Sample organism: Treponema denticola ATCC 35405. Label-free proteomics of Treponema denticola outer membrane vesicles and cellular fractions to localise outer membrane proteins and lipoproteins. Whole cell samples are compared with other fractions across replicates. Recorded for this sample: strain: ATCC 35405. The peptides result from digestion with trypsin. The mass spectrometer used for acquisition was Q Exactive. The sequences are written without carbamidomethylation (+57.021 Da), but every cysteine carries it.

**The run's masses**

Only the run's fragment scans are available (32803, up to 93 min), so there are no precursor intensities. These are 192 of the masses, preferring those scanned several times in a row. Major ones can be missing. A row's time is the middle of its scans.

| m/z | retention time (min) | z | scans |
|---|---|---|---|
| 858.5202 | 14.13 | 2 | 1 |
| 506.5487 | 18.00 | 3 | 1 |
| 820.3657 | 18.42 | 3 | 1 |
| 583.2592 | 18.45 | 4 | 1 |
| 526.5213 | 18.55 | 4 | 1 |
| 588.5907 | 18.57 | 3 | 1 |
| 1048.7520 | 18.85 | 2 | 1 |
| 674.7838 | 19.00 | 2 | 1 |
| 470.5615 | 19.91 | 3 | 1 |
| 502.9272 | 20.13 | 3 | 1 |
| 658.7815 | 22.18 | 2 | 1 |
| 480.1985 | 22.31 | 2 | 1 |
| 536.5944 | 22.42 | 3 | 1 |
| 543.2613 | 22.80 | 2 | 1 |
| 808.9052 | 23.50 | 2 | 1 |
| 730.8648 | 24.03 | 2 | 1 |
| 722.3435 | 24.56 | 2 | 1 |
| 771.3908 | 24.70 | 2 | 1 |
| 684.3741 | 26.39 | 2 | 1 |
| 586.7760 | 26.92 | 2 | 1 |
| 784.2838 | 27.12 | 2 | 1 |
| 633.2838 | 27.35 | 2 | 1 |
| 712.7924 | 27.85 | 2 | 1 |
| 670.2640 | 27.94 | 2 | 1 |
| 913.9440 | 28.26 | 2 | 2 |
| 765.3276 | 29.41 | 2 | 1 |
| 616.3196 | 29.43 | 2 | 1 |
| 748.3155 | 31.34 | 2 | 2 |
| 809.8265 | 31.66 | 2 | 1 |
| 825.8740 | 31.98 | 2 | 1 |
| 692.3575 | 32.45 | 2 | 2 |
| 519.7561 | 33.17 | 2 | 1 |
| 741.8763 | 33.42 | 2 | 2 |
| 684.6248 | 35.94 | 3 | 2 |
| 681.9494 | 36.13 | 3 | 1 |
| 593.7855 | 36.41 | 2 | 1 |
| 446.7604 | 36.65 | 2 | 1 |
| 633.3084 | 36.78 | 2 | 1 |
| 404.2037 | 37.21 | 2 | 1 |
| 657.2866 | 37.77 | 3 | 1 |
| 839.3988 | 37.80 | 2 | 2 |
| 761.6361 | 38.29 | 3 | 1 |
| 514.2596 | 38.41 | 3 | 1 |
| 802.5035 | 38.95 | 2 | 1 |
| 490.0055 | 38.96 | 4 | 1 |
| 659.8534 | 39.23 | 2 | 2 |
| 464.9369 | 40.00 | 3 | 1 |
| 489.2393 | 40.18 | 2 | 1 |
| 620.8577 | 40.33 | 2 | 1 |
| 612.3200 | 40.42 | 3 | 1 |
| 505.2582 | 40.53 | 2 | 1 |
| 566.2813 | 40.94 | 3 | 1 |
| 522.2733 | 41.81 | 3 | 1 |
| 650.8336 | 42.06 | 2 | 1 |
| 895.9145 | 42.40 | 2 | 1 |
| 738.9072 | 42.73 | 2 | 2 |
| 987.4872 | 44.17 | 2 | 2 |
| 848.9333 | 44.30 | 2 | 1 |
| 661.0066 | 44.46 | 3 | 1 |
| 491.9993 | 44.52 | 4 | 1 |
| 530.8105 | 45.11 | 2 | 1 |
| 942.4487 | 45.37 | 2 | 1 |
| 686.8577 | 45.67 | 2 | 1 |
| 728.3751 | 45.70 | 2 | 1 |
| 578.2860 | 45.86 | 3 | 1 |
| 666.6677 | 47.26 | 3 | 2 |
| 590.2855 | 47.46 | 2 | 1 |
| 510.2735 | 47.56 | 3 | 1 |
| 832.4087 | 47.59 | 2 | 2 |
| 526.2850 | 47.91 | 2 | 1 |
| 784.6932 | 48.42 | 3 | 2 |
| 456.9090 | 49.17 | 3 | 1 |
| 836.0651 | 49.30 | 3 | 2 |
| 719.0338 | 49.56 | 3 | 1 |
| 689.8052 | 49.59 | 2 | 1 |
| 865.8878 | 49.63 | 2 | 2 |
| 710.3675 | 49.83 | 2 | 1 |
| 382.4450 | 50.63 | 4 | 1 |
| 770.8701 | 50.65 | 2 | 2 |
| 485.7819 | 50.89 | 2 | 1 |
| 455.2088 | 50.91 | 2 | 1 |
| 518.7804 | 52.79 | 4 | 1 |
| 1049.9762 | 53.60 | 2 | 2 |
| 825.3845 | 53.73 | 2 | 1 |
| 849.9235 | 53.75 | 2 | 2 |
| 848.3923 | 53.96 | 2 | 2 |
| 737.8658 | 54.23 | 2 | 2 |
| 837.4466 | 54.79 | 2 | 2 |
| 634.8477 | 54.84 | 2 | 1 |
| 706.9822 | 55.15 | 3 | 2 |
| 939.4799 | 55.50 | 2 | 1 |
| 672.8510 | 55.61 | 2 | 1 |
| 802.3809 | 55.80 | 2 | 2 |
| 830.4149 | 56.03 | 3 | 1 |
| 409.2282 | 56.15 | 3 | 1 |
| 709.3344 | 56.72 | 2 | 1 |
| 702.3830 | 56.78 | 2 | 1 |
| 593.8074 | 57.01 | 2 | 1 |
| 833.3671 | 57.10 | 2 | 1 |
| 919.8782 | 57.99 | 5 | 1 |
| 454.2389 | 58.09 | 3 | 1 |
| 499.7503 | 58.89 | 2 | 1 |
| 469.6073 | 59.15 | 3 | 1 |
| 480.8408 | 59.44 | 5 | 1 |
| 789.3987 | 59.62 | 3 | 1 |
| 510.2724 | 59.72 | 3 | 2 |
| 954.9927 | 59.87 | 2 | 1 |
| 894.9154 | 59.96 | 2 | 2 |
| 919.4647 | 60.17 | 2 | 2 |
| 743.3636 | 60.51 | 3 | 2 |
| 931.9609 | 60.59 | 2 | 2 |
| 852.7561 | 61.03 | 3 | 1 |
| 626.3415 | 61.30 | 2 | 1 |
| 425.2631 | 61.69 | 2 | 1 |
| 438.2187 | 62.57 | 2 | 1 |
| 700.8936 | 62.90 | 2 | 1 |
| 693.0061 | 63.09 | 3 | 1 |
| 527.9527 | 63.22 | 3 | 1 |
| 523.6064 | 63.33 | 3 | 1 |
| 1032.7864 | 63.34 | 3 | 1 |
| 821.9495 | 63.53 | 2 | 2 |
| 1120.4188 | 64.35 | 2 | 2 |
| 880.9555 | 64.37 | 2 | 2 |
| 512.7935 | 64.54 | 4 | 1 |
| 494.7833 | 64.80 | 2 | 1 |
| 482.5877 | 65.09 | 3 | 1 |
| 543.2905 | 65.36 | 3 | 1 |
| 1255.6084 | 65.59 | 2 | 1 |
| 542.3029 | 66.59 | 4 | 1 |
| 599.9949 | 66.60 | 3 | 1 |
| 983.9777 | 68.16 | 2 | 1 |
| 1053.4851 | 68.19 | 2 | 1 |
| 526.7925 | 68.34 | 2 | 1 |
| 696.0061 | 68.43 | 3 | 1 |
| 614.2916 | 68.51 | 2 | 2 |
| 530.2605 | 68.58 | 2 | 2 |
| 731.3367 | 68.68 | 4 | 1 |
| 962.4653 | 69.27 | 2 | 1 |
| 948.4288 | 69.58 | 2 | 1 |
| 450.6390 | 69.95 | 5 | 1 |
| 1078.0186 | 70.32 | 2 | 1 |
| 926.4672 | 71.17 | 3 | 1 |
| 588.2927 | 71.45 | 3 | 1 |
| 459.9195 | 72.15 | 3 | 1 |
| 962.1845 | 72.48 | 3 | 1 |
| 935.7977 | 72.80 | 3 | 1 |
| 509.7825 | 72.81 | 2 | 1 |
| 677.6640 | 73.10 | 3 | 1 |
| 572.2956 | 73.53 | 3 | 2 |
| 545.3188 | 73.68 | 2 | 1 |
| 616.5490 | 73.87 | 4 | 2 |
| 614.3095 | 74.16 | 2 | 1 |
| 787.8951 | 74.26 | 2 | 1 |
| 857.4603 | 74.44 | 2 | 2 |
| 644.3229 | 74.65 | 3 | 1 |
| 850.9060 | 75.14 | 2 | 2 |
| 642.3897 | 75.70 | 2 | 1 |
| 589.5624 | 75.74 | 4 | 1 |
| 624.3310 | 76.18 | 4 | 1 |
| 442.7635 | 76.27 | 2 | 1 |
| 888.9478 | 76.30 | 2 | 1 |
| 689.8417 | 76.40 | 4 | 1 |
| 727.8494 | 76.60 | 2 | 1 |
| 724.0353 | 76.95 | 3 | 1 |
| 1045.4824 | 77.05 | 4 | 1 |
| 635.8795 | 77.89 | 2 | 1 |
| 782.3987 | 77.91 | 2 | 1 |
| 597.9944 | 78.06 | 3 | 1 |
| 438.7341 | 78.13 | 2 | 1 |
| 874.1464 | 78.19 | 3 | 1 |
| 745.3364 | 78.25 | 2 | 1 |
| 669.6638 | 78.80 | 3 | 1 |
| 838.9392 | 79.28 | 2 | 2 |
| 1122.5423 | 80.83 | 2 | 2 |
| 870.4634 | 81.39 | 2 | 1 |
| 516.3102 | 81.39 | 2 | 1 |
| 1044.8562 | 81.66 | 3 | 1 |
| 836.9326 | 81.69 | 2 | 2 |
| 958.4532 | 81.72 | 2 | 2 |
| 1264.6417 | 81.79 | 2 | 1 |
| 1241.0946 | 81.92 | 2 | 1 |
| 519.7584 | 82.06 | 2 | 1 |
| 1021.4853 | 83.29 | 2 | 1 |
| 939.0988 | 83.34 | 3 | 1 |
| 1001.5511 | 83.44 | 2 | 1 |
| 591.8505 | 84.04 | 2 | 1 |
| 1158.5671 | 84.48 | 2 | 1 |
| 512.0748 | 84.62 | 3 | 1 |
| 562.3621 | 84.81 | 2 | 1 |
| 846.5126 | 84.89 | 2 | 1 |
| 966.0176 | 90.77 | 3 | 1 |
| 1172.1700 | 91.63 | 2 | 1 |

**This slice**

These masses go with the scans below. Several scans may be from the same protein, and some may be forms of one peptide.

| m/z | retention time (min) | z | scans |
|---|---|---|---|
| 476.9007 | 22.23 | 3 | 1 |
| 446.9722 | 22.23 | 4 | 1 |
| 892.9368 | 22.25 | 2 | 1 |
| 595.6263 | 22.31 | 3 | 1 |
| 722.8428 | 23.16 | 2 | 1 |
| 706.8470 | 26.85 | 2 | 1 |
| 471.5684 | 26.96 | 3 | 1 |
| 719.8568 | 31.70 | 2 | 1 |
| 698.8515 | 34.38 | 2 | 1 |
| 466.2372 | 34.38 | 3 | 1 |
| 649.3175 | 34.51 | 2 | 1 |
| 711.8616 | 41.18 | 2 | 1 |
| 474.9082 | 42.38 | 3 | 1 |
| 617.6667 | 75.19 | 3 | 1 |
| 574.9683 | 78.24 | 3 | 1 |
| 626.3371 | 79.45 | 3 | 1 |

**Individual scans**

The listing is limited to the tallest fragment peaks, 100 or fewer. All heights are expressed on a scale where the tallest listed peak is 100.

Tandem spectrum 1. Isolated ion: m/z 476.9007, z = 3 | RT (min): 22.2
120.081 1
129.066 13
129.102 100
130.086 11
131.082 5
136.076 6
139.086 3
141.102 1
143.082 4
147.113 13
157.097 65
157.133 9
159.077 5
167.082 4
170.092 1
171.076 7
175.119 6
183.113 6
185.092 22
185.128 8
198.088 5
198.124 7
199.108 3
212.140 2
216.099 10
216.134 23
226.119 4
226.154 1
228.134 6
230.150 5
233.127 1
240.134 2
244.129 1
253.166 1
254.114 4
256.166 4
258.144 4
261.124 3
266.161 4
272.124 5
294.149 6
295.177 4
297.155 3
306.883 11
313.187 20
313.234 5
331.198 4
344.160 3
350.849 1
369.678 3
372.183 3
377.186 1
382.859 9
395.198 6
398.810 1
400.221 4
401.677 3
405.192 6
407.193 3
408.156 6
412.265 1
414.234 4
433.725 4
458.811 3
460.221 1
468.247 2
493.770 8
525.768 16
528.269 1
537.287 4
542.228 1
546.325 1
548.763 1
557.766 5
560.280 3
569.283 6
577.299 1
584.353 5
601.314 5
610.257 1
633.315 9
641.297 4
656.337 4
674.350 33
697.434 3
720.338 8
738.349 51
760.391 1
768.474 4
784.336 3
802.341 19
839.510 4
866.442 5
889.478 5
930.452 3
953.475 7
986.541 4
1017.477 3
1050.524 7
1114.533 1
Best candidate: VGASPSKPYM(ox)TM(ox)K
Reliability: confident
Annotated peaks: y_1 = 147.11; y_2 = 294.15; y_3 = 395.20; y_4 = 542.23; y_6 = 802.34; y_6^2 = 401.68; y_7 = 930.45; y_8 = 1017.48; y_9 = 1114.53; y_9^2 = 557.77; b_2 = 157.10; b_3 = 228.13; y_1-NH3 = 130.09; y_2-CH4SO = 230.15; y_3-CH4SO = 331.20; y_3-H2O = 377.19; y_5-CH4SO = 641.30; y_6-CH4SO = 738.35; y_6-H2O = 784.34; y_6-CH4SO^2 = 369.68; y_7-CH4SO = 866.44; y_8-CH4SO = 953.48; y_9-CH4SO = 1050.52; y_9-CH4SO^2 = 525.77; y_9-H2O^2 = 548.76; b_2-H2O = 139.09; b_4-H2O = 297.16; a_2 = 129.10; internal GAS-H2O = 198.09; internal GAS = 216.10; internal SPS-H2O = 254.11; internal SPS = 272.12; internal PSK-H2O = 295.18; internal PSK = 313.19; internal SPSK = 400.22; internal PYM(ox) = 408.16; internal PSKPYM(ox) = 720.34; immonium Y = 136.08
Probably mixed in: LAAITAHKK, charge 2, m/z 476.80; its peaks: b_2 = 185.13; b_3 = 256.17; y_3 = 412.27; y_5 = 584.35; y_6 = 697.43; y_7 = 768.47; y_8 = 839.51

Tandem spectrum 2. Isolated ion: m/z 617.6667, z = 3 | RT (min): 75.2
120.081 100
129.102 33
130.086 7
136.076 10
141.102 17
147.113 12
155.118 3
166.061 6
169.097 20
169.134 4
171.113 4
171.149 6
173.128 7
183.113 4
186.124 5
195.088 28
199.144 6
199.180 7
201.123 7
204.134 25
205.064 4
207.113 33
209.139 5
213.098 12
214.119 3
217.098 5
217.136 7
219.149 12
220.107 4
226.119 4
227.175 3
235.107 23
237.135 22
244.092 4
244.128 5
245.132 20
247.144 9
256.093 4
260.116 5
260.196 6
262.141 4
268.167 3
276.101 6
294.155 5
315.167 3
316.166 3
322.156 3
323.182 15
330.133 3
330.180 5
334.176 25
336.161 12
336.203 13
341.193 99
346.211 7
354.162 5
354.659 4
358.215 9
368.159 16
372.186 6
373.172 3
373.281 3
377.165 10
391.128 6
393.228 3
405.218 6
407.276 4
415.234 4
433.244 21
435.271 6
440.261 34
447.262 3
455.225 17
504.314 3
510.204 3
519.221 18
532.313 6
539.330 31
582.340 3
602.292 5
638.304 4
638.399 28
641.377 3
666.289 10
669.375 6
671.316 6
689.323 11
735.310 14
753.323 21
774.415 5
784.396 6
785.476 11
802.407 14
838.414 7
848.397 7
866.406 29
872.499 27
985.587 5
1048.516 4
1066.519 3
Best candidate: KDAGM(ox)FSLISFVVVHGK
Reliability: confident
Annotated peaks: y_1 = 147.11; y_2 = 204.13; y_3 = 341.19; y_4 = 440.26; y_5 = 539.33; y_6 = 638.40; y_8 = 872.50; y_9 = 985.59; b_2 = 244.13; b_3 = 315.17; b_4 = 372.19; b_5 = 519.22; b_5^2 = 260.12; b_6 = 666.29; b_7 = 753.32; b_7^2 = 377.17; b_8 = 866.41; b_10 = 1066.52; y_1-H2O = 129.10; y_1-NH3 = 130.09; y_2-H2O = 186.12; y_3-H2O = 323.18; b_2-H2O = 226.12; b_5-CH4SO = 455.23; b_6-CH4SO = 602.29; b_7-CH4SO = 689.32; b_7-H2O = 735.31; b_7-H2O^2 = 368.16; b_8-CH4SO = 802.41; b_8-H2O = 848.40; b_10-H2O = 1048.52; a_8 = 838.41; internal VV-CO = 171.15; internal SL-CO = 173.13; internal SL-H2O = 183.11; internal HG = 195.09; internal VV = 199.14; internal LI-CO = 199.18; internal SL = 201.12; internal GM(ox) = 205.06; internal FS-CO = 207.11; internal VH-CO = 209.14; internal FS-H2O = 217.10; internal FV-CO = 219.15; internal LI = 227.18; internal FS = 235.11; internal VH = 237.14; internal DAG = 244.09; internal FV = 247.14; internal AGM(ox) = 276.10; internal VHG = 294.16; internal SFV-H2O = 316.17; internal SFV = 334.18; internal VVH = 336.20; internal FVV = 346.21; internal DAGM(ox) = 391.13; internal VVHG = 393.23; internal SFVV = 433.24; internal VVVH = 435.27; internal ISFV = 447.26; immonium F = 120.08

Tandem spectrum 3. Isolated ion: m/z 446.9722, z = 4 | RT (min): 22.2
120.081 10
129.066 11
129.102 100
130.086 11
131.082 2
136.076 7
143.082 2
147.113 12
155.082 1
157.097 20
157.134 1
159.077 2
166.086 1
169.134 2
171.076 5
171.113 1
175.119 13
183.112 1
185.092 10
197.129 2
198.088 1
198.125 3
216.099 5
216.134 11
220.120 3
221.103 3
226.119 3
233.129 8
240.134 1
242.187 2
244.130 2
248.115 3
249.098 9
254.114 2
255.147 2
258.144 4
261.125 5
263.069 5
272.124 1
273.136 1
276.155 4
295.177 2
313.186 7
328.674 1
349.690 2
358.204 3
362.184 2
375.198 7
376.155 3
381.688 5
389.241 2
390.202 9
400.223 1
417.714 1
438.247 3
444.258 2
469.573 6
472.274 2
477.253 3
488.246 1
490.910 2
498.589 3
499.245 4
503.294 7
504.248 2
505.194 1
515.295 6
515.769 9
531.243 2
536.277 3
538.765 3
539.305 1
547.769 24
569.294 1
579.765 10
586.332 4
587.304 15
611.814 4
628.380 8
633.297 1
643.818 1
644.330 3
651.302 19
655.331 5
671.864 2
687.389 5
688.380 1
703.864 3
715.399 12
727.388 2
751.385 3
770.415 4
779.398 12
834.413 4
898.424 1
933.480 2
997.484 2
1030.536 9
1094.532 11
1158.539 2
Relative to scan 1, the neutral mass is about 356.18 Da heavier. The peaks in common include that scan's b_2. Shifted by that mass, divided by the ion's charge: scan 1's y_1 to 503.29 (y_4 here), y_3 to 751.39 (y_6 here), y_4 to 898.42 (y_7 here), y_6 to 1158.54 (y_9 here), y_6^2 to 579.77 (y_9^2 here).
Best candidate: VGASPSKPYM(ox)TM(ox)KAER
Reliability: confident
Annotated peaks: y_1 = 175.12; y_3 = 375.20; y_4 = 503.29; y_6 = 751.39; y_7 = 898.42; y_8^2 = 531.24; y_9 = 1158.54; y_9^2 = 579.77; y_10^2 = 643.82; y_12^3 = 490.91; b_2 = 157.10; b_6 = 499.25; y_5-CH4SO = 586.33; y_5-NH3 = 633.30; y_8-CH4SO = 997.48; y_9-CH4SO = 1094.53; y_9-CH4SO^2 = 547.77; y_10-CH4SO^2 = 611.81; y_15-H2O^2 = 834.41; a_2 = 129.10; internal GAS-H2O = 198.09; internal GAS = 216.10; internal SPS-H2O = 254.11; internal SPS = 272.12; internal PSK-H2O = 295.18; internal PSK = 313.19; internal SPSK = 400.22; immonium Y = 136.08

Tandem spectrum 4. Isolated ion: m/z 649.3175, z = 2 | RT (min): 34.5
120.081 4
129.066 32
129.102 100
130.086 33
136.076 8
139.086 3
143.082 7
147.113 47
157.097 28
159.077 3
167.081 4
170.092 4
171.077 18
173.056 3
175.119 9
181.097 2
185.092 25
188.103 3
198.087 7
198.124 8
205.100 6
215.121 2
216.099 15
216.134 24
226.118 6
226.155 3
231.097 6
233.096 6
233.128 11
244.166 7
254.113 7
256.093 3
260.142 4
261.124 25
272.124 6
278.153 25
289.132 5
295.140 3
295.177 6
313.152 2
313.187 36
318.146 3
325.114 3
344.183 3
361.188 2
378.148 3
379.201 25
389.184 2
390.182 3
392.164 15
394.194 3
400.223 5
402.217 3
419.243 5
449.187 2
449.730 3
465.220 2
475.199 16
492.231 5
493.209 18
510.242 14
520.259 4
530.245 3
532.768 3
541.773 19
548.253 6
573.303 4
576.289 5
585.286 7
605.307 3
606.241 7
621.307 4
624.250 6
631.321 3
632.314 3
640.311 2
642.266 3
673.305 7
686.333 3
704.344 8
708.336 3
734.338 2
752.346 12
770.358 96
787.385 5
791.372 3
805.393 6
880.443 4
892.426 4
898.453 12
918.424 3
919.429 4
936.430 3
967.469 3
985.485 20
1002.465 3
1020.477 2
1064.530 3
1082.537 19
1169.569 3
Best candidate: GASPSKPYMTMK
Reliability: confident
Annotated peaks: y_1 = 147.11; y_2 = 278.15; y_3 = 379.20; y_4 = 510.24; y_5 = 673.31; y_6 = 770.36; y_7 = 898.45; y_7^2 = 449.73; y_8 = 985.49; y_9 = 1082.54; y_9^2 = 541.77; y_10 = 1169.57; y_10^2 = 585.29; b_2 = 129.07; b_3 = 216.10; b_4 = 313.15; b_9 = 919.43; b_10 = 1020.48; y_1-H2O = 129.10; y_1-NH3 = 130.09; y_2-H2O = 260.14; y_2-NH3 = 261.12; y_3-H2O = 361.19; y_4-H2O = 492.23; y_6-H2O = 752.35; y_7-H2O = 880.44; y_8-H2O = 967.47; y_9-H2O = 1064.53; y_9-H2O^2 = 532.77; b_3-H2O = 198.09; b_4-H2O = 295.14; b_10-H2O = 1002.47; a_3 = 188.10; prec-H2O^2 = 640.31; internal SP-CO = 157.10; internal AS = 159.08; internal SP-H2O = 167.08; internal SP = 185.09; internal SK-H2O = 198.12; internal MT-CO = 205.10; internal SK = 216.13; internal KP = 226.16; internal MT = 233.10; internal SPS-H2O = 254.11; internal SPS = 272.12; internal PSK-H2O = 295.18; internal PSK = 313.19; internal PYM = 392.16; internal PYMT = 493.21; internal KPYM = 520.26; internal PSKPY = 573.30; internal PYMTM = 624.25; internal PSKPYM = 704.34; immonium Y = 136.08

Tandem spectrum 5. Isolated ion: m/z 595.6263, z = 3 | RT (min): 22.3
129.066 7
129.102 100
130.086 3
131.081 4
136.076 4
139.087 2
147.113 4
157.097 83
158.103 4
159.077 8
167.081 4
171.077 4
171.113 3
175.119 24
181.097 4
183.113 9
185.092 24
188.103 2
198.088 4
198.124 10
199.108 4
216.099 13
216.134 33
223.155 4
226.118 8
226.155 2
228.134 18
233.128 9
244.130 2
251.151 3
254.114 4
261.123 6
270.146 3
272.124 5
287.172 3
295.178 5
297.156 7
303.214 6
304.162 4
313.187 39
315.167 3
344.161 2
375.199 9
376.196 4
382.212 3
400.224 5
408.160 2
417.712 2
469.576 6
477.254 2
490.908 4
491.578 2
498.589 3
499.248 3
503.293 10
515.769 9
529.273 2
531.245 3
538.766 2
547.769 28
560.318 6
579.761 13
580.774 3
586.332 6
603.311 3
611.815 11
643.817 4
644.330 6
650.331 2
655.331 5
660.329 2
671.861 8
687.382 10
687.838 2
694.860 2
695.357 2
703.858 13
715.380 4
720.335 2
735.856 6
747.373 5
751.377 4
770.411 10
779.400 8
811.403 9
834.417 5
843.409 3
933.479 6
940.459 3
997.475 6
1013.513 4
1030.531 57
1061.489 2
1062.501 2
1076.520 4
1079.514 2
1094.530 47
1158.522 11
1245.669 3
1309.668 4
Same neutral mass as scan 3, in a different charge state and at about the same time. Shared peaks include scan 3's b_6, y_1, y_3, y_4, y_6, y_8^2, y_9 and y_10^2.
Best candidate: VGASPSKPYM(ox)TM(ox)KAER
Reliability: confident
Annotated peaks: y_1 = 175.12; y_2 = 304.16; y_3 = 375.20; y_3^2 = 188.10; y_4 = 503.29; y_5 = 650.33; y_6 = 751.38; y_6^2 = 376.20; y_8^2 = 531.25; y_9 = 1158.52; y_10^2 = 643.82; y_12^2 = 735.86; y_15^2 = 843.41; b_2 = 157.10; b_3 = 228.13; b_4 = 315.17; b_6 = 499.25; y_5-CH4SO = 586.33; y_6-CH4SO = 687.38; y_7-CH4SO = 834.42; y_8-CH4SO = 997.48; y_9-CH4SO = 1094.53; y_10-CH4SO^2 = 611.82; y_12-CH4SO^2 = 703.86; y_15-CH4SO^2 = 811.40; b_2-H2O = 139.09; b_4-H2O = 297.16; a_2 = 129.10; a_4 = 287.17; internal GAS-H2O = 198.09; internal GAS = 216.10; internal SPS-H2O = 254.11; internal SPS = 272.12; internal PSK-H2O = 295.18; internal PSK = 313.19; internal PYM(ox) = 408.16; internal PSKPYM(ox) = 720.34; immonium Y = 136.08; b_2 13C = 158.10

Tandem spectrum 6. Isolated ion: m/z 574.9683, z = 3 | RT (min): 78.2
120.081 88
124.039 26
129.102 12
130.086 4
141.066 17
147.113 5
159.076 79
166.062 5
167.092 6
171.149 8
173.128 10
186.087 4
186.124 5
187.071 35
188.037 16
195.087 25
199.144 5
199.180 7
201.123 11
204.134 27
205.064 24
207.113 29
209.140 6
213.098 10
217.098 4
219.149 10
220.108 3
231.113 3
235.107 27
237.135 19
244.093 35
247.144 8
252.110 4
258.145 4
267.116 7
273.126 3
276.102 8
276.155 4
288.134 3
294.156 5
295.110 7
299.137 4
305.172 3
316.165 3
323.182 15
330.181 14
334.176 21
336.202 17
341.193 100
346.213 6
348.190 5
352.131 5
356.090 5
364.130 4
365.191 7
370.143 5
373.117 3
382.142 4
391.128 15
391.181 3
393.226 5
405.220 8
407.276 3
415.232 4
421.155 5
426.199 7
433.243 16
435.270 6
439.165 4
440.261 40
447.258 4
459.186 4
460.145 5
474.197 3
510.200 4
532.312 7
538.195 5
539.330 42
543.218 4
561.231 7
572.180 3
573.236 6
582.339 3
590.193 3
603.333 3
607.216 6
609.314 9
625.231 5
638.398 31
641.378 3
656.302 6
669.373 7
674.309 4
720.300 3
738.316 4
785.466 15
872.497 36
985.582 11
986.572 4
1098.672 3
Relative to scan 2, the neutral mass is about 128.10 Da lighter. Recurring here: that scan's y_1, y_2, y_3, y_4, y_5, y_6, y_8 and y_9. Shifted by that mass: that scan's b_3 to 187.07 (b_2 here), b_4 to 244.09 (b_3 here), b_5 to 391.13 (b_4 here), b_6 to 538.20 (b_5 here), b_7 to 625.23 (b_6 here).
Best candidate: DAGM(ox)FSLISFVVVHGK
Reliability: confident
Annotated peaks: y_1 = 147.11; y_2 = 204.13; y_3 = 341.19; y_4 = 440.26; y_5 = 539.33; y_6 = 638.40; y_7 = 785.47; y_8 = 872.50; y_9 = 985.58; y_10 = 1098.67; b_2 = 187.07; b_3 = 244.09; b_4 = 391.13; b_5 = 538.20; b_6 = 625.23; b_7 = 738.32; y_1-H2O = 129.10; y_1-NH3 = 130.09; y_2-H2O = 186.12; y_3-H2O = 323.18; b_4-H2O = 373.12; b_5-CH4SO = 474.20; b_6-CH4SO = 561.23; b_6-H2O = 607.22; b_7-CH4SO = 674.31; b_7-H2O = 720.30; a_2 = 159.08; a_5 = 510.20; internal HG-CO = 167.09; internal VV-CO = 171.15; internal SL-CO = 173.13; internal HG = 195.09; internal VV = 199.14; internal SL = 201.12; internal GM(ox) = 205.06; internal FS-CO = 207.11; internal VH-CO = 209.14; internal FS-H2O = 217.10; internal FV-CO = 219.15; internal FS = 235.11; internal VH = 237.14; internal FV = 247.14; internal M(ox)F-CO = 267.12; internal AGM(ox) = 276.10; internal VHG = 294.16; internal M(ox)F = 295.11; internal SFV-H2O = 316.17; internal FSL-H2O = 330.18; internal SFV = 334.18; internal VVH = 336.20; internal FVV = 346.21; internal FSL = 348.19; internal GM(ox)F = 352.13; internal M(ox)FS-H2O = 364.13; internal M(ox)FS = 382.14; internal VVHG = 393.23; internal SFVV = 433.24; internal VVVH = 435.27; internal GM(ox)FS = 439.17; internal ISFV = 447.26; immonium F = 120.08

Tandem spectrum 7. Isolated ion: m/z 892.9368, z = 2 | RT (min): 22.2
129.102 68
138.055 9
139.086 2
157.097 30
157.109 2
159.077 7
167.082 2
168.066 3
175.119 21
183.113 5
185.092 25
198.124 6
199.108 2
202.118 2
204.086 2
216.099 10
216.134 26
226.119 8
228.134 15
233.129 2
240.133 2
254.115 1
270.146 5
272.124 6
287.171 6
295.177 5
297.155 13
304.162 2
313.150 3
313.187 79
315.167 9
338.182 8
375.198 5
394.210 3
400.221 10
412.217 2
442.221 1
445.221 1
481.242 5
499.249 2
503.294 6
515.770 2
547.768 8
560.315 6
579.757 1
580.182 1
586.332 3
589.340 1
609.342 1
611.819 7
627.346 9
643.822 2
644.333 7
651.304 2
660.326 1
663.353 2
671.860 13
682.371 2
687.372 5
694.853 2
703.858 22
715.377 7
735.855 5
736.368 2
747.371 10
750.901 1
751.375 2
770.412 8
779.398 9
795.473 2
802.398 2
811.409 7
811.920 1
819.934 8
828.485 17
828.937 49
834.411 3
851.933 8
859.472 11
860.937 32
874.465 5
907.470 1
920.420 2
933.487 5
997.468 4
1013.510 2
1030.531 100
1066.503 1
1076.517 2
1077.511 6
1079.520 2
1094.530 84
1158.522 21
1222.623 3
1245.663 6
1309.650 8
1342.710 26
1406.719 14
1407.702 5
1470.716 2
Same neutral mass as scan 3, at another charge and at about the same time. Shared peaks include scan 3's b_6, y_1, y_3, y_4, y_6, y_9, y_9^2 and y_10^2.
Best candidate: VGASPSKPYM(ox)TM(ox)KAER
Reliability: confident
Annotated peaks: y_1 = 175.12; y_2 = 304.16; y_3 = 375.20; y_4 = 503.29; y_6 = 751.38; y_9 = 1158.52; y_9^2 = 579.76; y_10^2 = 643.82; y_12 = 1470.72; y_12^2 = 735.86; b_2 = 157.10; b_3 = 228.13; b_4 = 315.17; b_5 = 412.22; b_6 = 499.25; b_7 = 627.35; y_1-H2O = 157.11; y_5-CH4SO = 586.33; y_9-CH4SO = 1094.53; y_9-CH4SO^2 = 547.77; y_10-CH4SO = 1222.62; y_10-CH4SO^2 = 611.82; y_11-CH4SO = 1309.65; y_12-CH4SO = 1406.72; y_12-CH4SO^2 = 703.86; y_15-H2O^2 = 834.41; b_2-H2O = 139.09; b_4-H2O = 297.16; b_5-H2O = 394.21; b_6-H2O = 481.24; b_7-H2O = 609.34; a_2 = 129.10; a_4 = 287.17; prec-CH4SO^2 = 860.94; internal GAS = 216.10; internal SPS-H2O = 254.12; internal SPS = 272.12; internal PSK-H2O = 295.18; internal GASP = 313.15; internal PSK = 313.19; internal SPSK = 400.22

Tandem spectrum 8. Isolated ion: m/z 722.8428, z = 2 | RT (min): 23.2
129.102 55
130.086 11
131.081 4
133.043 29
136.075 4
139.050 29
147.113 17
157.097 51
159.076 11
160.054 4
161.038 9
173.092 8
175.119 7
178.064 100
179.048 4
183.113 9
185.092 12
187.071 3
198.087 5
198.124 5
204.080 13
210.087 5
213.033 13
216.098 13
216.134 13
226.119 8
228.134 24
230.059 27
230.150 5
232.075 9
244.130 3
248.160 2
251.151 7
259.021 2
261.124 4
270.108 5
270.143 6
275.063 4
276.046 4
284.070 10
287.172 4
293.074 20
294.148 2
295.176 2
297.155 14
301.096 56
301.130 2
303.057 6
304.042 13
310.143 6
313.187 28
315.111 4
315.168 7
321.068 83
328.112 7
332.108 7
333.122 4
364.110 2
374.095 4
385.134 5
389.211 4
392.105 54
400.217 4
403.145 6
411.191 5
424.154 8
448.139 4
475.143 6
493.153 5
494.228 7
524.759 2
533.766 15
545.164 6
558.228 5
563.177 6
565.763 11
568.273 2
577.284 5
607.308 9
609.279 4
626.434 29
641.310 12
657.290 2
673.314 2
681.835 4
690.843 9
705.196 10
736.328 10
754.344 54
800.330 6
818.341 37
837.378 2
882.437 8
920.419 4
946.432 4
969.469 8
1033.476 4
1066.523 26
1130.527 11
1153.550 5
Relative to scan 1, this peptide measures about 15.99 Da heavier. The peaks in common include scan 1's b_2, b_3 and y_1. Shifted by that mass: that scan's y_2 to 310.14, y_3 to 411.19, y_4 to 558.23, y_6 to 818.34, y_7 to 946.43.
Best candidate: VGASPSKPYM(ox)TM(diox)K
Reliability: probable
Annotated peaks: y_1 = 147.11; y_2 = 310.14; y_3 = 411.19; y_4 = 558.23; y_6 = 818.34; y_7 = 946.43; y_8 = 1033.48; y_9 = 1130.53; y_9^2 = 565.76; y_10^2 = 609.28; y_12^2 = 673.31; b_2 = 157.10; b_3 = 228.13; b_4 = 315.17; b_11^2 = 568.27; y_1-NH3 = 130.09; y_4-CH4SO = 494.23; y_5-CH4SO = 657.29; y_6-CH4SO = 754.34; y_6-H2O = 800.33; y_7-CH4SO = 882.44; y_8-CH4SO = 969.47; y_9-CH4SO = 1066.52; y_9-CH4SO^2 = 533.77; y_10-CH4SO = 1153.55; y_10-CH4SO^2 = 577.28; y_12-CH4SO^2 = 641.31; b_4-H2O = 297.16; a_2 = 129.10; a_4 = 287.17; prec-CH4SO^2 = 690.84; internal GAS-H2O = 198.09; internal GAS = 216.10; internal PSK-H2O = 295.18; internal PSK = 313.19; internal SPSK = 400.22; immonium Y = 136.08

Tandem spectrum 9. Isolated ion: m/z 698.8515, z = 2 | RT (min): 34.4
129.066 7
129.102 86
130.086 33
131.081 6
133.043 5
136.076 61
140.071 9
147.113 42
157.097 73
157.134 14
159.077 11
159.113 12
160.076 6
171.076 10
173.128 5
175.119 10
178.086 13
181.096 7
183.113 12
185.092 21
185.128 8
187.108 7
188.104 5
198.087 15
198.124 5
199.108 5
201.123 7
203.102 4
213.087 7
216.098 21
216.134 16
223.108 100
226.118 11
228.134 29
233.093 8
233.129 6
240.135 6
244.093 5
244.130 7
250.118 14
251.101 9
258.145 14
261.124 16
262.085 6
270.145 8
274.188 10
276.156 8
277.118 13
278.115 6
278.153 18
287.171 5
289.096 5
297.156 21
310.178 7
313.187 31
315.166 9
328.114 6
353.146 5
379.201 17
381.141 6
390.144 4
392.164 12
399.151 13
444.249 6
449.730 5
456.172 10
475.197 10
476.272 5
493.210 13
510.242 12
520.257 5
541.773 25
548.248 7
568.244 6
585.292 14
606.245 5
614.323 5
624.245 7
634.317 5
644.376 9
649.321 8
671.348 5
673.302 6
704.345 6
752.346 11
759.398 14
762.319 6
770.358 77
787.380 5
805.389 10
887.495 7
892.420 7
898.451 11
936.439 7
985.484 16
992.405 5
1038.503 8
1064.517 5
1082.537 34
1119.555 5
Against scan 1, this peptide measures about 31.99 Da lighter. Recurring here: scan 1's b_2, b_3 and y_1. Shifted by that mass: that scan's y_4 to 510.24, y_6 to 770.36, y_7 to 898.45, y_8 to 985.48, y_9 to 1082.54.
Best candidate: VGASPSKPYMTMK
Reliability: confident
Annotated peaks: y_1 = 147.11; y_2 = 278.15; y_3 = 379.20; y_4 = 510.24; y_5 = 673.30; y_6 = 770.36; y_7 = 898.45; y_7^2 = 449.73; y_8 = 985.48; y_9 = 1082.54; y_9^2 = 541.77; y_10^2 = 585.29; y_12^2 = 649.32; b_2 = 157.10; b_3 = 228.13; b_4 = 315.17; b_11 = 1119.56; y_1-NH3 = 130.09; y_2-NH3 = 261.12; y_4-NH3 = 493.21; y_6-H2O = 752.35; y_9-H2O = 1064.52; b_4-H2O = 297.16; a_2 = 129.10; a_4 = 287.17; internal GA = 129.07; internal AS-CO = 131.08; internal AS = 159.08; internal SP = 185.09; internal GAS-H2O = 198.09; internal SK-H2O = 198.12; internal GAS = 216.10; internal SK = 216.13; internal MT = 233.09; internal PSK = 313.19; internal PYM = 392.16; internal KPYM = 520.26; internal PSKPYM = 704.35; immonium Y = 136.08

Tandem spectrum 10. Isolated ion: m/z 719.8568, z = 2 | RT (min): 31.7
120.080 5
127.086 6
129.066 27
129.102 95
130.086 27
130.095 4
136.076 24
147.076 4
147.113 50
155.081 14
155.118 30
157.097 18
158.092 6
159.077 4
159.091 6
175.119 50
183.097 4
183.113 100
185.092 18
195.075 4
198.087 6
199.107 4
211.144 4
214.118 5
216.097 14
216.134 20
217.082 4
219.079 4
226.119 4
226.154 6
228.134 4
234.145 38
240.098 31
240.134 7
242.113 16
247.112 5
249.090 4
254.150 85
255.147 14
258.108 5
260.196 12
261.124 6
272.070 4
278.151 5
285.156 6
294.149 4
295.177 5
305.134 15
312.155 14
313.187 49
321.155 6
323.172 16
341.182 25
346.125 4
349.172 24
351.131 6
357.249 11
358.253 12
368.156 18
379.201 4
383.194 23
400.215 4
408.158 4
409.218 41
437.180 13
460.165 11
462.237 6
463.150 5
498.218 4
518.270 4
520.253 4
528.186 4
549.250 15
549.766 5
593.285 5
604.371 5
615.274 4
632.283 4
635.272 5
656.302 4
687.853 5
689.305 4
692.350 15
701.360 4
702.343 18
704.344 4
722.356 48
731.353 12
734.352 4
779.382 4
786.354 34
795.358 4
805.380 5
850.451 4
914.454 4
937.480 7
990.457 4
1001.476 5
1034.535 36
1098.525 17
Against scan 9, this peptide measures about 42.01 Da heavier. Recurring here: that scan's y_1, y_2 and y_3.
Best candidate: (+26)-VGASPSKPYM(ox)TMK
Reliability: probable
Annotated peaks: y_1 = 147.11; y_2 = 278.15; y_3 = 379.20; y_5 = 689.31; y_6 = 786.35; y_7 = 914.45; y_8 = 1001.48; y_9 = 1098.53; y_9^2 = 549.77; y_10^2 = 593.29; b_2 = 183.11; b_3 = 254.15; b_4 = 341.18; y_1-H2O = 129.10; y_1-NH3 = 130.09; y_2-NH3 = 261.12; y_4-CH4SO = 462.24; y_6-CH4SO = 722.36; y_7-CH4SO = 850.45; y_8-CH4SO = 937.48; y_9-CH4SO = 1034.54; b_4-H2O = 323.17; a_2 = 155.12; a_3 = 226.15; a_4 = 313.19; prec-CH4SO^2 = 687.85; internal GAS-H2O = 198.09; internal GAS = 216.10; internal PYM(ox) = 408.16; immonium Y = 136.08

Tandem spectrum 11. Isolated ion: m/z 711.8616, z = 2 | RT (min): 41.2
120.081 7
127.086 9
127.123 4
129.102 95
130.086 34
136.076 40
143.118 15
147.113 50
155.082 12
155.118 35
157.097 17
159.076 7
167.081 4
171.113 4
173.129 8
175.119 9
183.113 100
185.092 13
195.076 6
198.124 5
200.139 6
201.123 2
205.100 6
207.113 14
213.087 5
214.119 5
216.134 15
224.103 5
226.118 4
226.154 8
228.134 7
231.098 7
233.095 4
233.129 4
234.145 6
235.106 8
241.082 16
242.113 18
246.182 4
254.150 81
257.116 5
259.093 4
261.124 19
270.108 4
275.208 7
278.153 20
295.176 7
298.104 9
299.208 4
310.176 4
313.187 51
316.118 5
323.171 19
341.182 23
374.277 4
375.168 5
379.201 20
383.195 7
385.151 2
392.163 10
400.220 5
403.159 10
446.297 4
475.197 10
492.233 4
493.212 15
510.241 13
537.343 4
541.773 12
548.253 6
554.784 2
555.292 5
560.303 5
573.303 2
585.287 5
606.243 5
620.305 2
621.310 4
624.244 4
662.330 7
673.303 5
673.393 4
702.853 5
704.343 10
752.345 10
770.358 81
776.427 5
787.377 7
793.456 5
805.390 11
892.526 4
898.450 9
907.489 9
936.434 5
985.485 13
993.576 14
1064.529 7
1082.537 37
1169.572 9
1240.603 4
Relative to scan 10, this peptide measures about 15.99 Da lighter. The peaks in common include scan 10's b_2, b_3, b_4, y_1, y_2 and y_3. Shifted by that mass: that scan's y_5 to 673.30, y_6 to 770.36, y_7 to 898.45, y_8 to 985.49, y_9 to 1082.54.
Best candidate: (+26)-VGASPSKPYMTMK
Reliability: probable
Annotated peaks: y_1 = 147.11; y_2 = 278.15; y_3 = 379.20; y_4 = 510.24; y_5 = 673.30; y_6 = 770.36; y_7 = 898.45; y_8 = 985.49; y_9 = 1082.54; y_9^2 = 541.77; y_10 = 1169.57; y_10^2 = 585.29; y_11 = 1240.60; b_2 = 183.11; b_3 = 254.15; b_4 = 341.18; y_1-H2O = 129.10; y_1-NH3 = 130.09; y_2-NH3 = 261.12; y_4-H2O = 492.23; y_4-NH3 = 493.21; y_6-H2O = 752.35; y_9-H2O = 1064.53; b_4-H2O = 323.17; a_2 = 155.12; a_3 = 226.15; a_4 = 313.19; prec-H2O^2 = 702.85; internal SP-CO = 157.10; internal AS = 159.08; internal SP-H2O = 167.08; internal SP = 185.09; internal SK-H2O = 198.12; internal MT-CO = 205.10; internal SK = 216.13; internal MT = 233.10; internal PYM = 392.16; internal SPSK = 400.22; internal PSKPY = 573.30; internal PSKPYM = 704.34; immonium Y = 136.08

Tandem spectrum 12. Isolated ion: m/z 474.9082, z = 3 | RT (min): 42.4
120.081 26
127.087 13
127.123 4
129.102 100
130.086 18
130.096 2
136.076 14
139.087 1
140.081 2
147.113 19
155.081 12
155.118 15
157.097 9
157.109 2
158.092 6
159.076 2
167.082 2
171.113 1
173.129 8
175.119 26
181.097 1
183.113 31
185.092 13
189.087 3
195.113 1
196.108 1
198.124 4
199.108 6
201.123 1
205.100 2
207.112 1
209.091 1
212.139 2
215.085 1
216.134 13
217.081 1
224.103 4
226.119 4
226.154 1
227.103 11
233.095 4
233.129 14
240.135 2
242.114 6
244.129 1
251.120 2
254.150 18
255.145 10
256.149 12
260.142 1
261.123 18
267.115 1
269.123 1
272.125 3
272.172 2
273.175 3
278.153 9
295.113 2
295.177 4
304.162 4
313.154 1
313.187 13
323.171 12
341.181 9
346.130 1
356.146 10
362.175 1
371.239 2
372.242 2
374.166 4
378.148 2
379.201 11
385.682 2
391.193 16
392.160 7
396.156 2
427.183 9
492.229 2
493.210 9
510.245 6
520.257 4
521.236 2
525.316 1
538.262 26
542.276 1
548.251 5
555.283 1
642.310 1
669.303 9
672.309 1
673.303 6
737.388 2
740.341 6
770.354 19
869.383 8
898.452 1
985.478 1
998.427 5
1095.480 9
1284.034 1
Same neutral mass as scan 11, in a different charge state. The peaks in common include scan 11's y_1, y_2, y_3, y_4, y_5, y_6, y_7 and y_8.
Best candidate: (+26)-VGASPSKPYMTMK
Reliability: probable
Annotated peaks: y_1 = 147.11; y_2 = 278.15; y_3 = 379.20; y_4 = 510.25; y_5 = 673.30; y_6 = 770.35; y_6^2 = 385.68; y_7 = 898.45; y_8 = 985.48; b_2 = 183.11; b_3 = 254.15; b_4 = 341.18; y_1-H2O = 129.10; y_1-NH3 = 130.09; y_2-H2O = 260.14; y_2-NH3 = 261.12; y_3-NH3 = 362.18; y_3-H2O^2 = 181.10; y_4-H2O = 492.23; y_4-NH3 = 493.21; b_4-H2O = 323.17; a_2 = 155.12; a_3 = 226.15; a_4 = 313.19; internal SPS = 272.13; internal YMT-H2O = 378.15; internal YMT = 396.16; internal KPYM = 520.26; immonium Y = 136.08

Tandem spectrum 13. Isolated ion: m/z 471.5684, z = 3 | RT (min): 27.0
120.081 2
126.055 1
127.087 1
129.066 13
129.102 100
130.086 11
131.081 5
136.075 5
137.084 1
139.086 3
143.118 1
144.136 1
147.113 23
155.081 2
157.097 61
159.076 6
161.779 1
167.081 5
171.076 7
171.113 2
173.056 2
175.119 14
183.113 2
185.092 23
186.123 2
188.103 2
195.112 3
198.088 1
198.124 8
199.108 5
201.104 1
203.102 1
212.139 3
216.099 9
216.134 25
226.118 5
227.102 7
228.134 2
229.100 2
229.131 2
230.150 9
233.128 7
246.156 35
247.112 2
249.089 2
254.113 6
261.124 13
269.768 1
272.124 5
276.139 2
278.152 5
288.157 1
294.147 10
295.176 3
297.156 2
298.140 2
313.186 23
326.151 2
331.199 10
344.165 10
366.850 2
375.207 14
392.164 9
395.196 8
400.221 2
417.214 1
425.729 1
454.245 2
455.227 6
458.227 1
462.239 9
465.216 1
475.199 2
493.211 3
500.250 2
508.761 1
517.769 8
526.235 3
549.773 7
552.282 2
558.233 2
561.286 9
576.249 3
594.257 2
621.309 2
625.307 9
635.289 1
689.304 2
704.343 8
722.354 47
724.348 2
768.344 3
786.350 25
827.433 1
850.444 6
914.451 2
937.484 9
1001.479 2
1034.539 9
Compared with scan 1, this peptide measures about 16.00 Da lighter. The peaks in common include that scan's b_2, b_3, y_1, y_2 and y_3. Moved by the same mass, divided by the ion's charge: that scan's y_4 to 526.24, y_6 to 786.35, y_7 to 914.45, y_8 to 1001.48, y_9^2 to 549.77.
Best candidate: VGASPSKPYMTM(ox)K
Reliability: confident
Annotated peaks: y_1 = 147.11; y_2 = 294.15; y_3 = 395.20; y_4 = 526.24; y_5 = 689.30; y_6 = 786.35; y_7 = 914.45; y_8 = 1001.48; y_9^2 = 549.77; b_2 = 157.10; b_3 = 228.13; y_1-NH3 = 130.09; y_2-CH4SO = 230.15; y_2-H2O = 276.14; y_3-CH4SO = 331.20; y_4-CH4SO = 462.24; y_6-CH4SO = 722.35; y_6-H2O = 768.34; y_7-CH4SO = 850.44; y_8-CH4SO = 937.48; y_9-CH4SO = 1034.54; y_9-CH4SO^2 = 517.77; b_2-H2O = 139.09; b_4-H2O = 297.16; a_2 = 129.10; internal GAS-H2O = 198.09; internal GAS = 216.10; internal SPS-H2O = 254.11; internal SPS = 272.12; internal PSK-H2O = 295.18; internal PSK = 313.19; internal PYM = 392.16; internal SPSK = 400.22; internal PYMT = 493.21; internal PSKPYM = 704.34; immonium Y = 136.08

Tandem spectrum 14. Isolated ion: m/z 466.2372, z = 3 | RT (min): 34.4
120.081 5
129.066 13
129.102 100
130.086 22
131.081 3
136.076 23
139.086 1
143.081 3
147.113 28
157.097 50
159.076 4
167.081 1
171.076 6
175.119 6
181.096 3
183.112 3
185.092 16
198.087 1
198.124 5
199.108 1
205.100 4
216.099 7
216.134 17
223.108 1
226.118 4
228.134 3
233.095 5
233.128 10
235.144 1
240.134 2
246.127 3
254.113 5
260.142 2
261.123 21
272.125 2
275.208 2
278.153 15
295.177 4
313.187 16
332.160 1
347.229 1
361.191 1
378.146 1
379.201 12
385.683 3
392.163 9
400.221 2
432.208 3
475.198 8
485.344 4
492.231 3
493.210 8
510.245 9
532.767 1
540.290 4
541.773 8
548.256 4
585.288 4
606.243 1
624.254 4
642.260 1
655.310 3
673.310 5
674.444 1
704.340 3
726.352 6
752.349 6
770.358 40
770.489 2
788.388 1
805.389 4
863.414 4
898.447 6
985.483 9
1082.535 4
The same neutral mass as scan 9, in a different charge state and at about the same time. The peaks in common include scan 9's y_4, y_5, y_6, y_7, y_8, y_9, y_9^2 and y_10^2.
Best candidate: VGASPSKPYMTMK
Reliability: confident
Annotated peaks: y_1 = 147.11; y_2 = 278.15; y_3 = 379.20; y_4 = 510.25; y_5 = 673.31; y_6 = 770.36; y_6^2 = 385.68; y_7 = 898.45; y_8 = 985.48; y_9 = 1082.54; y_9^2 = 541.77; y_10^2 = 585.29; b_2 = 157.10; b_3 = 228.13; y_1-NH3 = 130.09; y_2-H2O = 260.14; y_2-NH3 = 261.12; y_3-H2O = 361.19; y_3-H2O^2 = 181.10; y_4-H2O = 492.23; y_4-NH3 = 493.21; y_6-H2O = 752.35; y_9-H2O^2 = 532.77; b_2-H2O = 139.09; a_2 = 129.10; internal GA = 129.07; internal AS-CO = 131.08; internal AS = 159.08; internal SP-H2O = 167.08; internal SP = 185.09; internal GAS-H2O = 198.09; internal SK-H2O = 198.12; internal MT-CO = 205.10; internal GAS = 216.10; internal SK = 216.13; internal MT = 233.10; internal SPS-H2O = 254.11; internal SPS = 272.13; internal PSK-H2O = 295.18; internal PSK = 313.19; internal PYM = 392.16; internal SPSK = 400.22; internal PYMTM = 624.25; internal PSKPYM = 704.34; immonium Y = 136.08

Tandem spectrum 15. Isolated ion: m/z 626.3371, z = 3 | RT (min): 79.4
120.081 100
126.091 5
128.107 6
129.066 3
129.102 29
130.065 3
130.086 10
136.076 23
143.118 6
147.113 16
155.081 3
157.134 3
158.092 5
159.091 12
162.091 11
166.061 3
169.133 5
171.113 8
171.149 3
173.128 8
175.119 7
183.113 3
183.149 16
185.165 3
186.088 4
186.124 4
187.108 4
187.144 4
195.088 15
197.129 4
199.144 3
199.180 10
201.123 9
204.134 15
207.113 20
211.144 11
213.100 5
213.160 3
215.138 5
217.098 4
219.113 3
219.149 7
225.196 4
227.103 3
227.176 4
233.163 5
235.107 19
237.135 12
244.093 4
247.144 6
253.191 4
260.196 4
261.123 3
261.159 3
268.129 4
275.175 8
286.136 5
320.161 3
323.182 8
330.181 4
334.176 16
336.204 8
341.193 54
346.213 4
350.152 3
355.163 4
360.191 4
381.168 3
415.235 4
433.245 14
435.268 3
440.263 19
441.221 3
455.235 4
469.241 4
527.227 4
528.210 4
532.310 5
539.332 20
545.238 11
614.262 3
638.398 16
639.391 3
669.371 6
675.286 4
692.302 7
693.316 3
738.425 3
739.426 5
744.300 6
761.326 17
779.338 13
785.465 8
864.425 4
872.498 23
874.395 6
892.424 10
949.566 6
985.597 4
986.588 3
Relative to scan 2, this peptide measures about 26.01 Da heavier. The peaks in common include scan 2's y_1, y_2, y_3, y_4, y_5, y_6 and y_8. Shifted by that mass: that scan's b_5 to 545.24, b_6 to 692.30, b_7 to 779.34, b_8 to 892.42.
Best candidate: (ac)-KDAGMFSLISFVVVHGK
Reliability: probable
Annotated peaks: y_1 = 147.11; y_2 = 204.13; y_3 = 341.19; y_4 = 440.26; y_5 = 539.33; y_6 = 638.40; y_7 = 785.47; y_8 = 872.50; b_1 = 171.11; b_2 = 286.14; b_5 = 545.24; b_6 = 692.30; b_7 = 779.34; b_8 = 892.42; y_1-H2O = 129.10; y_1-NH3 = 130.09; y_2-H2O = 186.12; y_2-NH3 = 187.11; y_3-H2O = 323.18; b_2-H2O = 268.13; b_5-H2O = 527.23; b_5-NH3 = 528.21; b_6-NH3 = 675.29; b_7-H2O = 761.33; b_7-H2O^2 = 381.17; a_1 = 143.12; a_8 = 864.43; internal AG = 129.07; internal VV-CO = 171.15; internal SL-CO = 173.13; internal SL-H2O = 183.11; internal HG = 195.09; internal VV = 199.14; internal LI-CO = 199.18; internal SL = 201.12; internal FS-CO = 207.11; internal FS-H2O = 217.10; internal FV-CO = 219.15; internal LI = 227.18; internal FS = 235.11; internal VH = 237.14; internal DAG = 244.09; internal FV = 247.14; internal SFV = 334.18; internal VVH = 336.20; internal FVV = 346.21; internal SFVV = 433.25; internal VVVH = 435.27; immonium F = 120.08

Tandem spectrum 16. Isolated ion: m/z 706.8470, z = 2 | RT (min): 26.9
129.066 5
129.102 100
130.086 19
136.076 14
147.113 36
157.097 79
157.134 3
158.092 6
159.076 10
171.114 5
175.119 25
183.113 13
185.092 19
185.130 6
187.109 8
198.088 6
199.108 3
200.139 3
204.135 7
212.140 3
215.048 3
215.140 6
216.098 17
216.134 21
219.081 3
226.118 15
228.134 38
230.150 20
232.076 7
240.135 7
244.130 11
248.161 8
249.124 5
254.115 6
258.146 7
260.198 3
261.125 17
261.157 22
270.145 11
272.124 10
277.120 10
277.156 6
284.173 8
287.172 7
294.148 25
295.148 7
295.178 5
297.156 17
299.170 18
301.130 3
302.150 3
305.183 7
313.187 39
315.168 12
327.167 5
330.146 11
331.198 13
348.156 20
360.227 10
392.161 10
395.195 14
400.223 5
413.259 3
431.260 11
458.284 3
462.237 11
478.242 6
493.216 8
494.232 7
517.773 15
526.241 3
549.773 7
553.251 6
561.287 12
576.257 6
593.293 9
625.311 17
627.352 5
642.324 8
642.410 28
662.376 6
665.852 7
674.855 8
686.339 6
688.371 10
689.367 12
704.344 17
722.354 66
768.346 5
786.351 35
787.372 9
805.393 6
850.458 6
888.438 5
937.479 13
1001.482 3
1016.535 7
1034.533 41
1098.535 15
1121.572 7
The same neutral mass as scan 13, at another charge and at about the same time. The peaks in common include that scan's b_3, y_1, y_2, y_3, y_4, y_6, y_8 and y_9^2.
Best candidate: VGASPSKPYMTM(ox)K
Reliability: confident
Annotated peaks: y_1 = 147.11; y_2 = 294.15; y_3 = 395.20; y_4 = 526.24; y_6 = 786.35; y_8 = 1001.48; y_9 = 1098.54; y_9^2 = 549.77; y_10^2 = 593.29; b_2 = 157.10; b_3 = 228.13; b_4 = 315.17; b_7 = 627.35; y_1-NH3 = 130.09; y_2-CH4SO = 230.15; y_2-NH3 = 277.12; y_3-CH4SO = 331.20; y_4-CH4SO = 462.24; y_6-CH4SO = 722.35; y_6-H2O = 768.35; y_8-CH4SO = 937.48; y_9-CH4SO = 1034.53; y_9-CH4SO^2 = 517.77; y_10-CH4SO = 1121.57; y_10-CH4SO^2 = 561.29; b_4-H2O = 297.16; a_2 = 129.10; a_3 = 200.14; a_4 = 287.17; prec-CH4SO^2 = 674.86; internal GAS-H2O = 198.09; internal GAS = 216.10; internal SPS-H2O = 254.12; internal SPS = 272.12; internal PSK-H2O = 295.18; internal PSK = 313.19; internal SPSK = 400.22; internal PYMT = 493.22; internal PSKPYM = 704.34; immonium Y = 136.08

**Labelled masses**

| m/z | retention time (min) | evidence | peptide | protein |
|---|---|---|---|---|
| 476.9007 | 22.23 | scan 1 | VGASPSKPYM(ox)TM(ox)K | Outer membrane hemin-binding protein A (Q73L10) |
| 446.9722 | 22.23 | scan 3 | VGASPSKPYM(ox)TM(ox)KAER | Outer membrane hemin-binding protein A (Q73L10) |
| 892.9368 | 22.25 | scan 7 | VGASPSKPYM(ox)TM(ox)KAER | Outer membrane hemin-binding protein A (Q73L10) |
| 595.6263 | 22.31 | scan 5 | VGASPSKPYM(ox)TM(ox)KAER | Outer membrane hemin-binding protein A (Q73L10) |
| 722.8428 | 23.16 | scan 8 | VGASPSKPYM(ox)TM(diox)K | Outer membrane hemin-binding protein A (Q73L10) |
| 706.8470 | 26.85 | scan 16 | VGASPSKPYMTM(ox)K | Outer membrane hemin-binding protein A (Q73L10) |
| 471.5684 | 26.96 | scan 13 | VGASPSKPYMTM(ox)K | Outer membrane hemin-binding protein A (Q73L10) |
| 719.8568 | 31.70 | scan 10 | (+26)-VGASPSKPYM(ox)TMK | Outer membrane hemin-binding protein A (Q73L10) |
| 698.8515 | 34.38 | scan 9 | VGASPSKPYMTMK | Outer membrane hemin-binding protein A (Q73L10) |
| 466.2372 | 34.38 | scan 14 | VGASPSKPYMTMK | Outer membrane hemin-binding protein A (Q73L10) |
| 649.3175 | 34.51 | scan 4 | GASPSKPYMTMK | Outer membrane hemin-binding protein A (Q73L10) |
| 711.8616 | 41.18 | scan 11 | (+26)-VGASPSKPYMTMK | Outer membrane hemin-binding protein A (Q73L10) |
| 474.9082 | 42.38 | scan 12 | (+26)-VGASPSKPYMTMK | Outer membrane hemin-binding protein A (Q73L10) |
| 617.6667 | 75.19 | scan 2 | KDAGM(ox)FSLISFVVVHGK | Outer membrane hemin-binding protein A (Q73L10) |
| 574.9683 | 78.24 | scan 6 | DAGM(ox)FSLISFVVVHGK | Outer membrane hemin-binding protein A (Q73L10) |
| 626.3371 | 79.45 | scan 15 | (ac)-KDAGMFSLISFVVVHGK | Outer membrane hemin-binding protein A (Q73L10) |

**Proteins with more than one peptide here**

- Scans 1, 2, 3, 4, 5, 6, 7, 8, 9, 10, 11, 12, 13, 14, 15 and 16: 5 peptides of Outer membrane hemin-binding protein A (TDE_2056, Q73L10). These scans cover residues 315-347 of its 403 residues.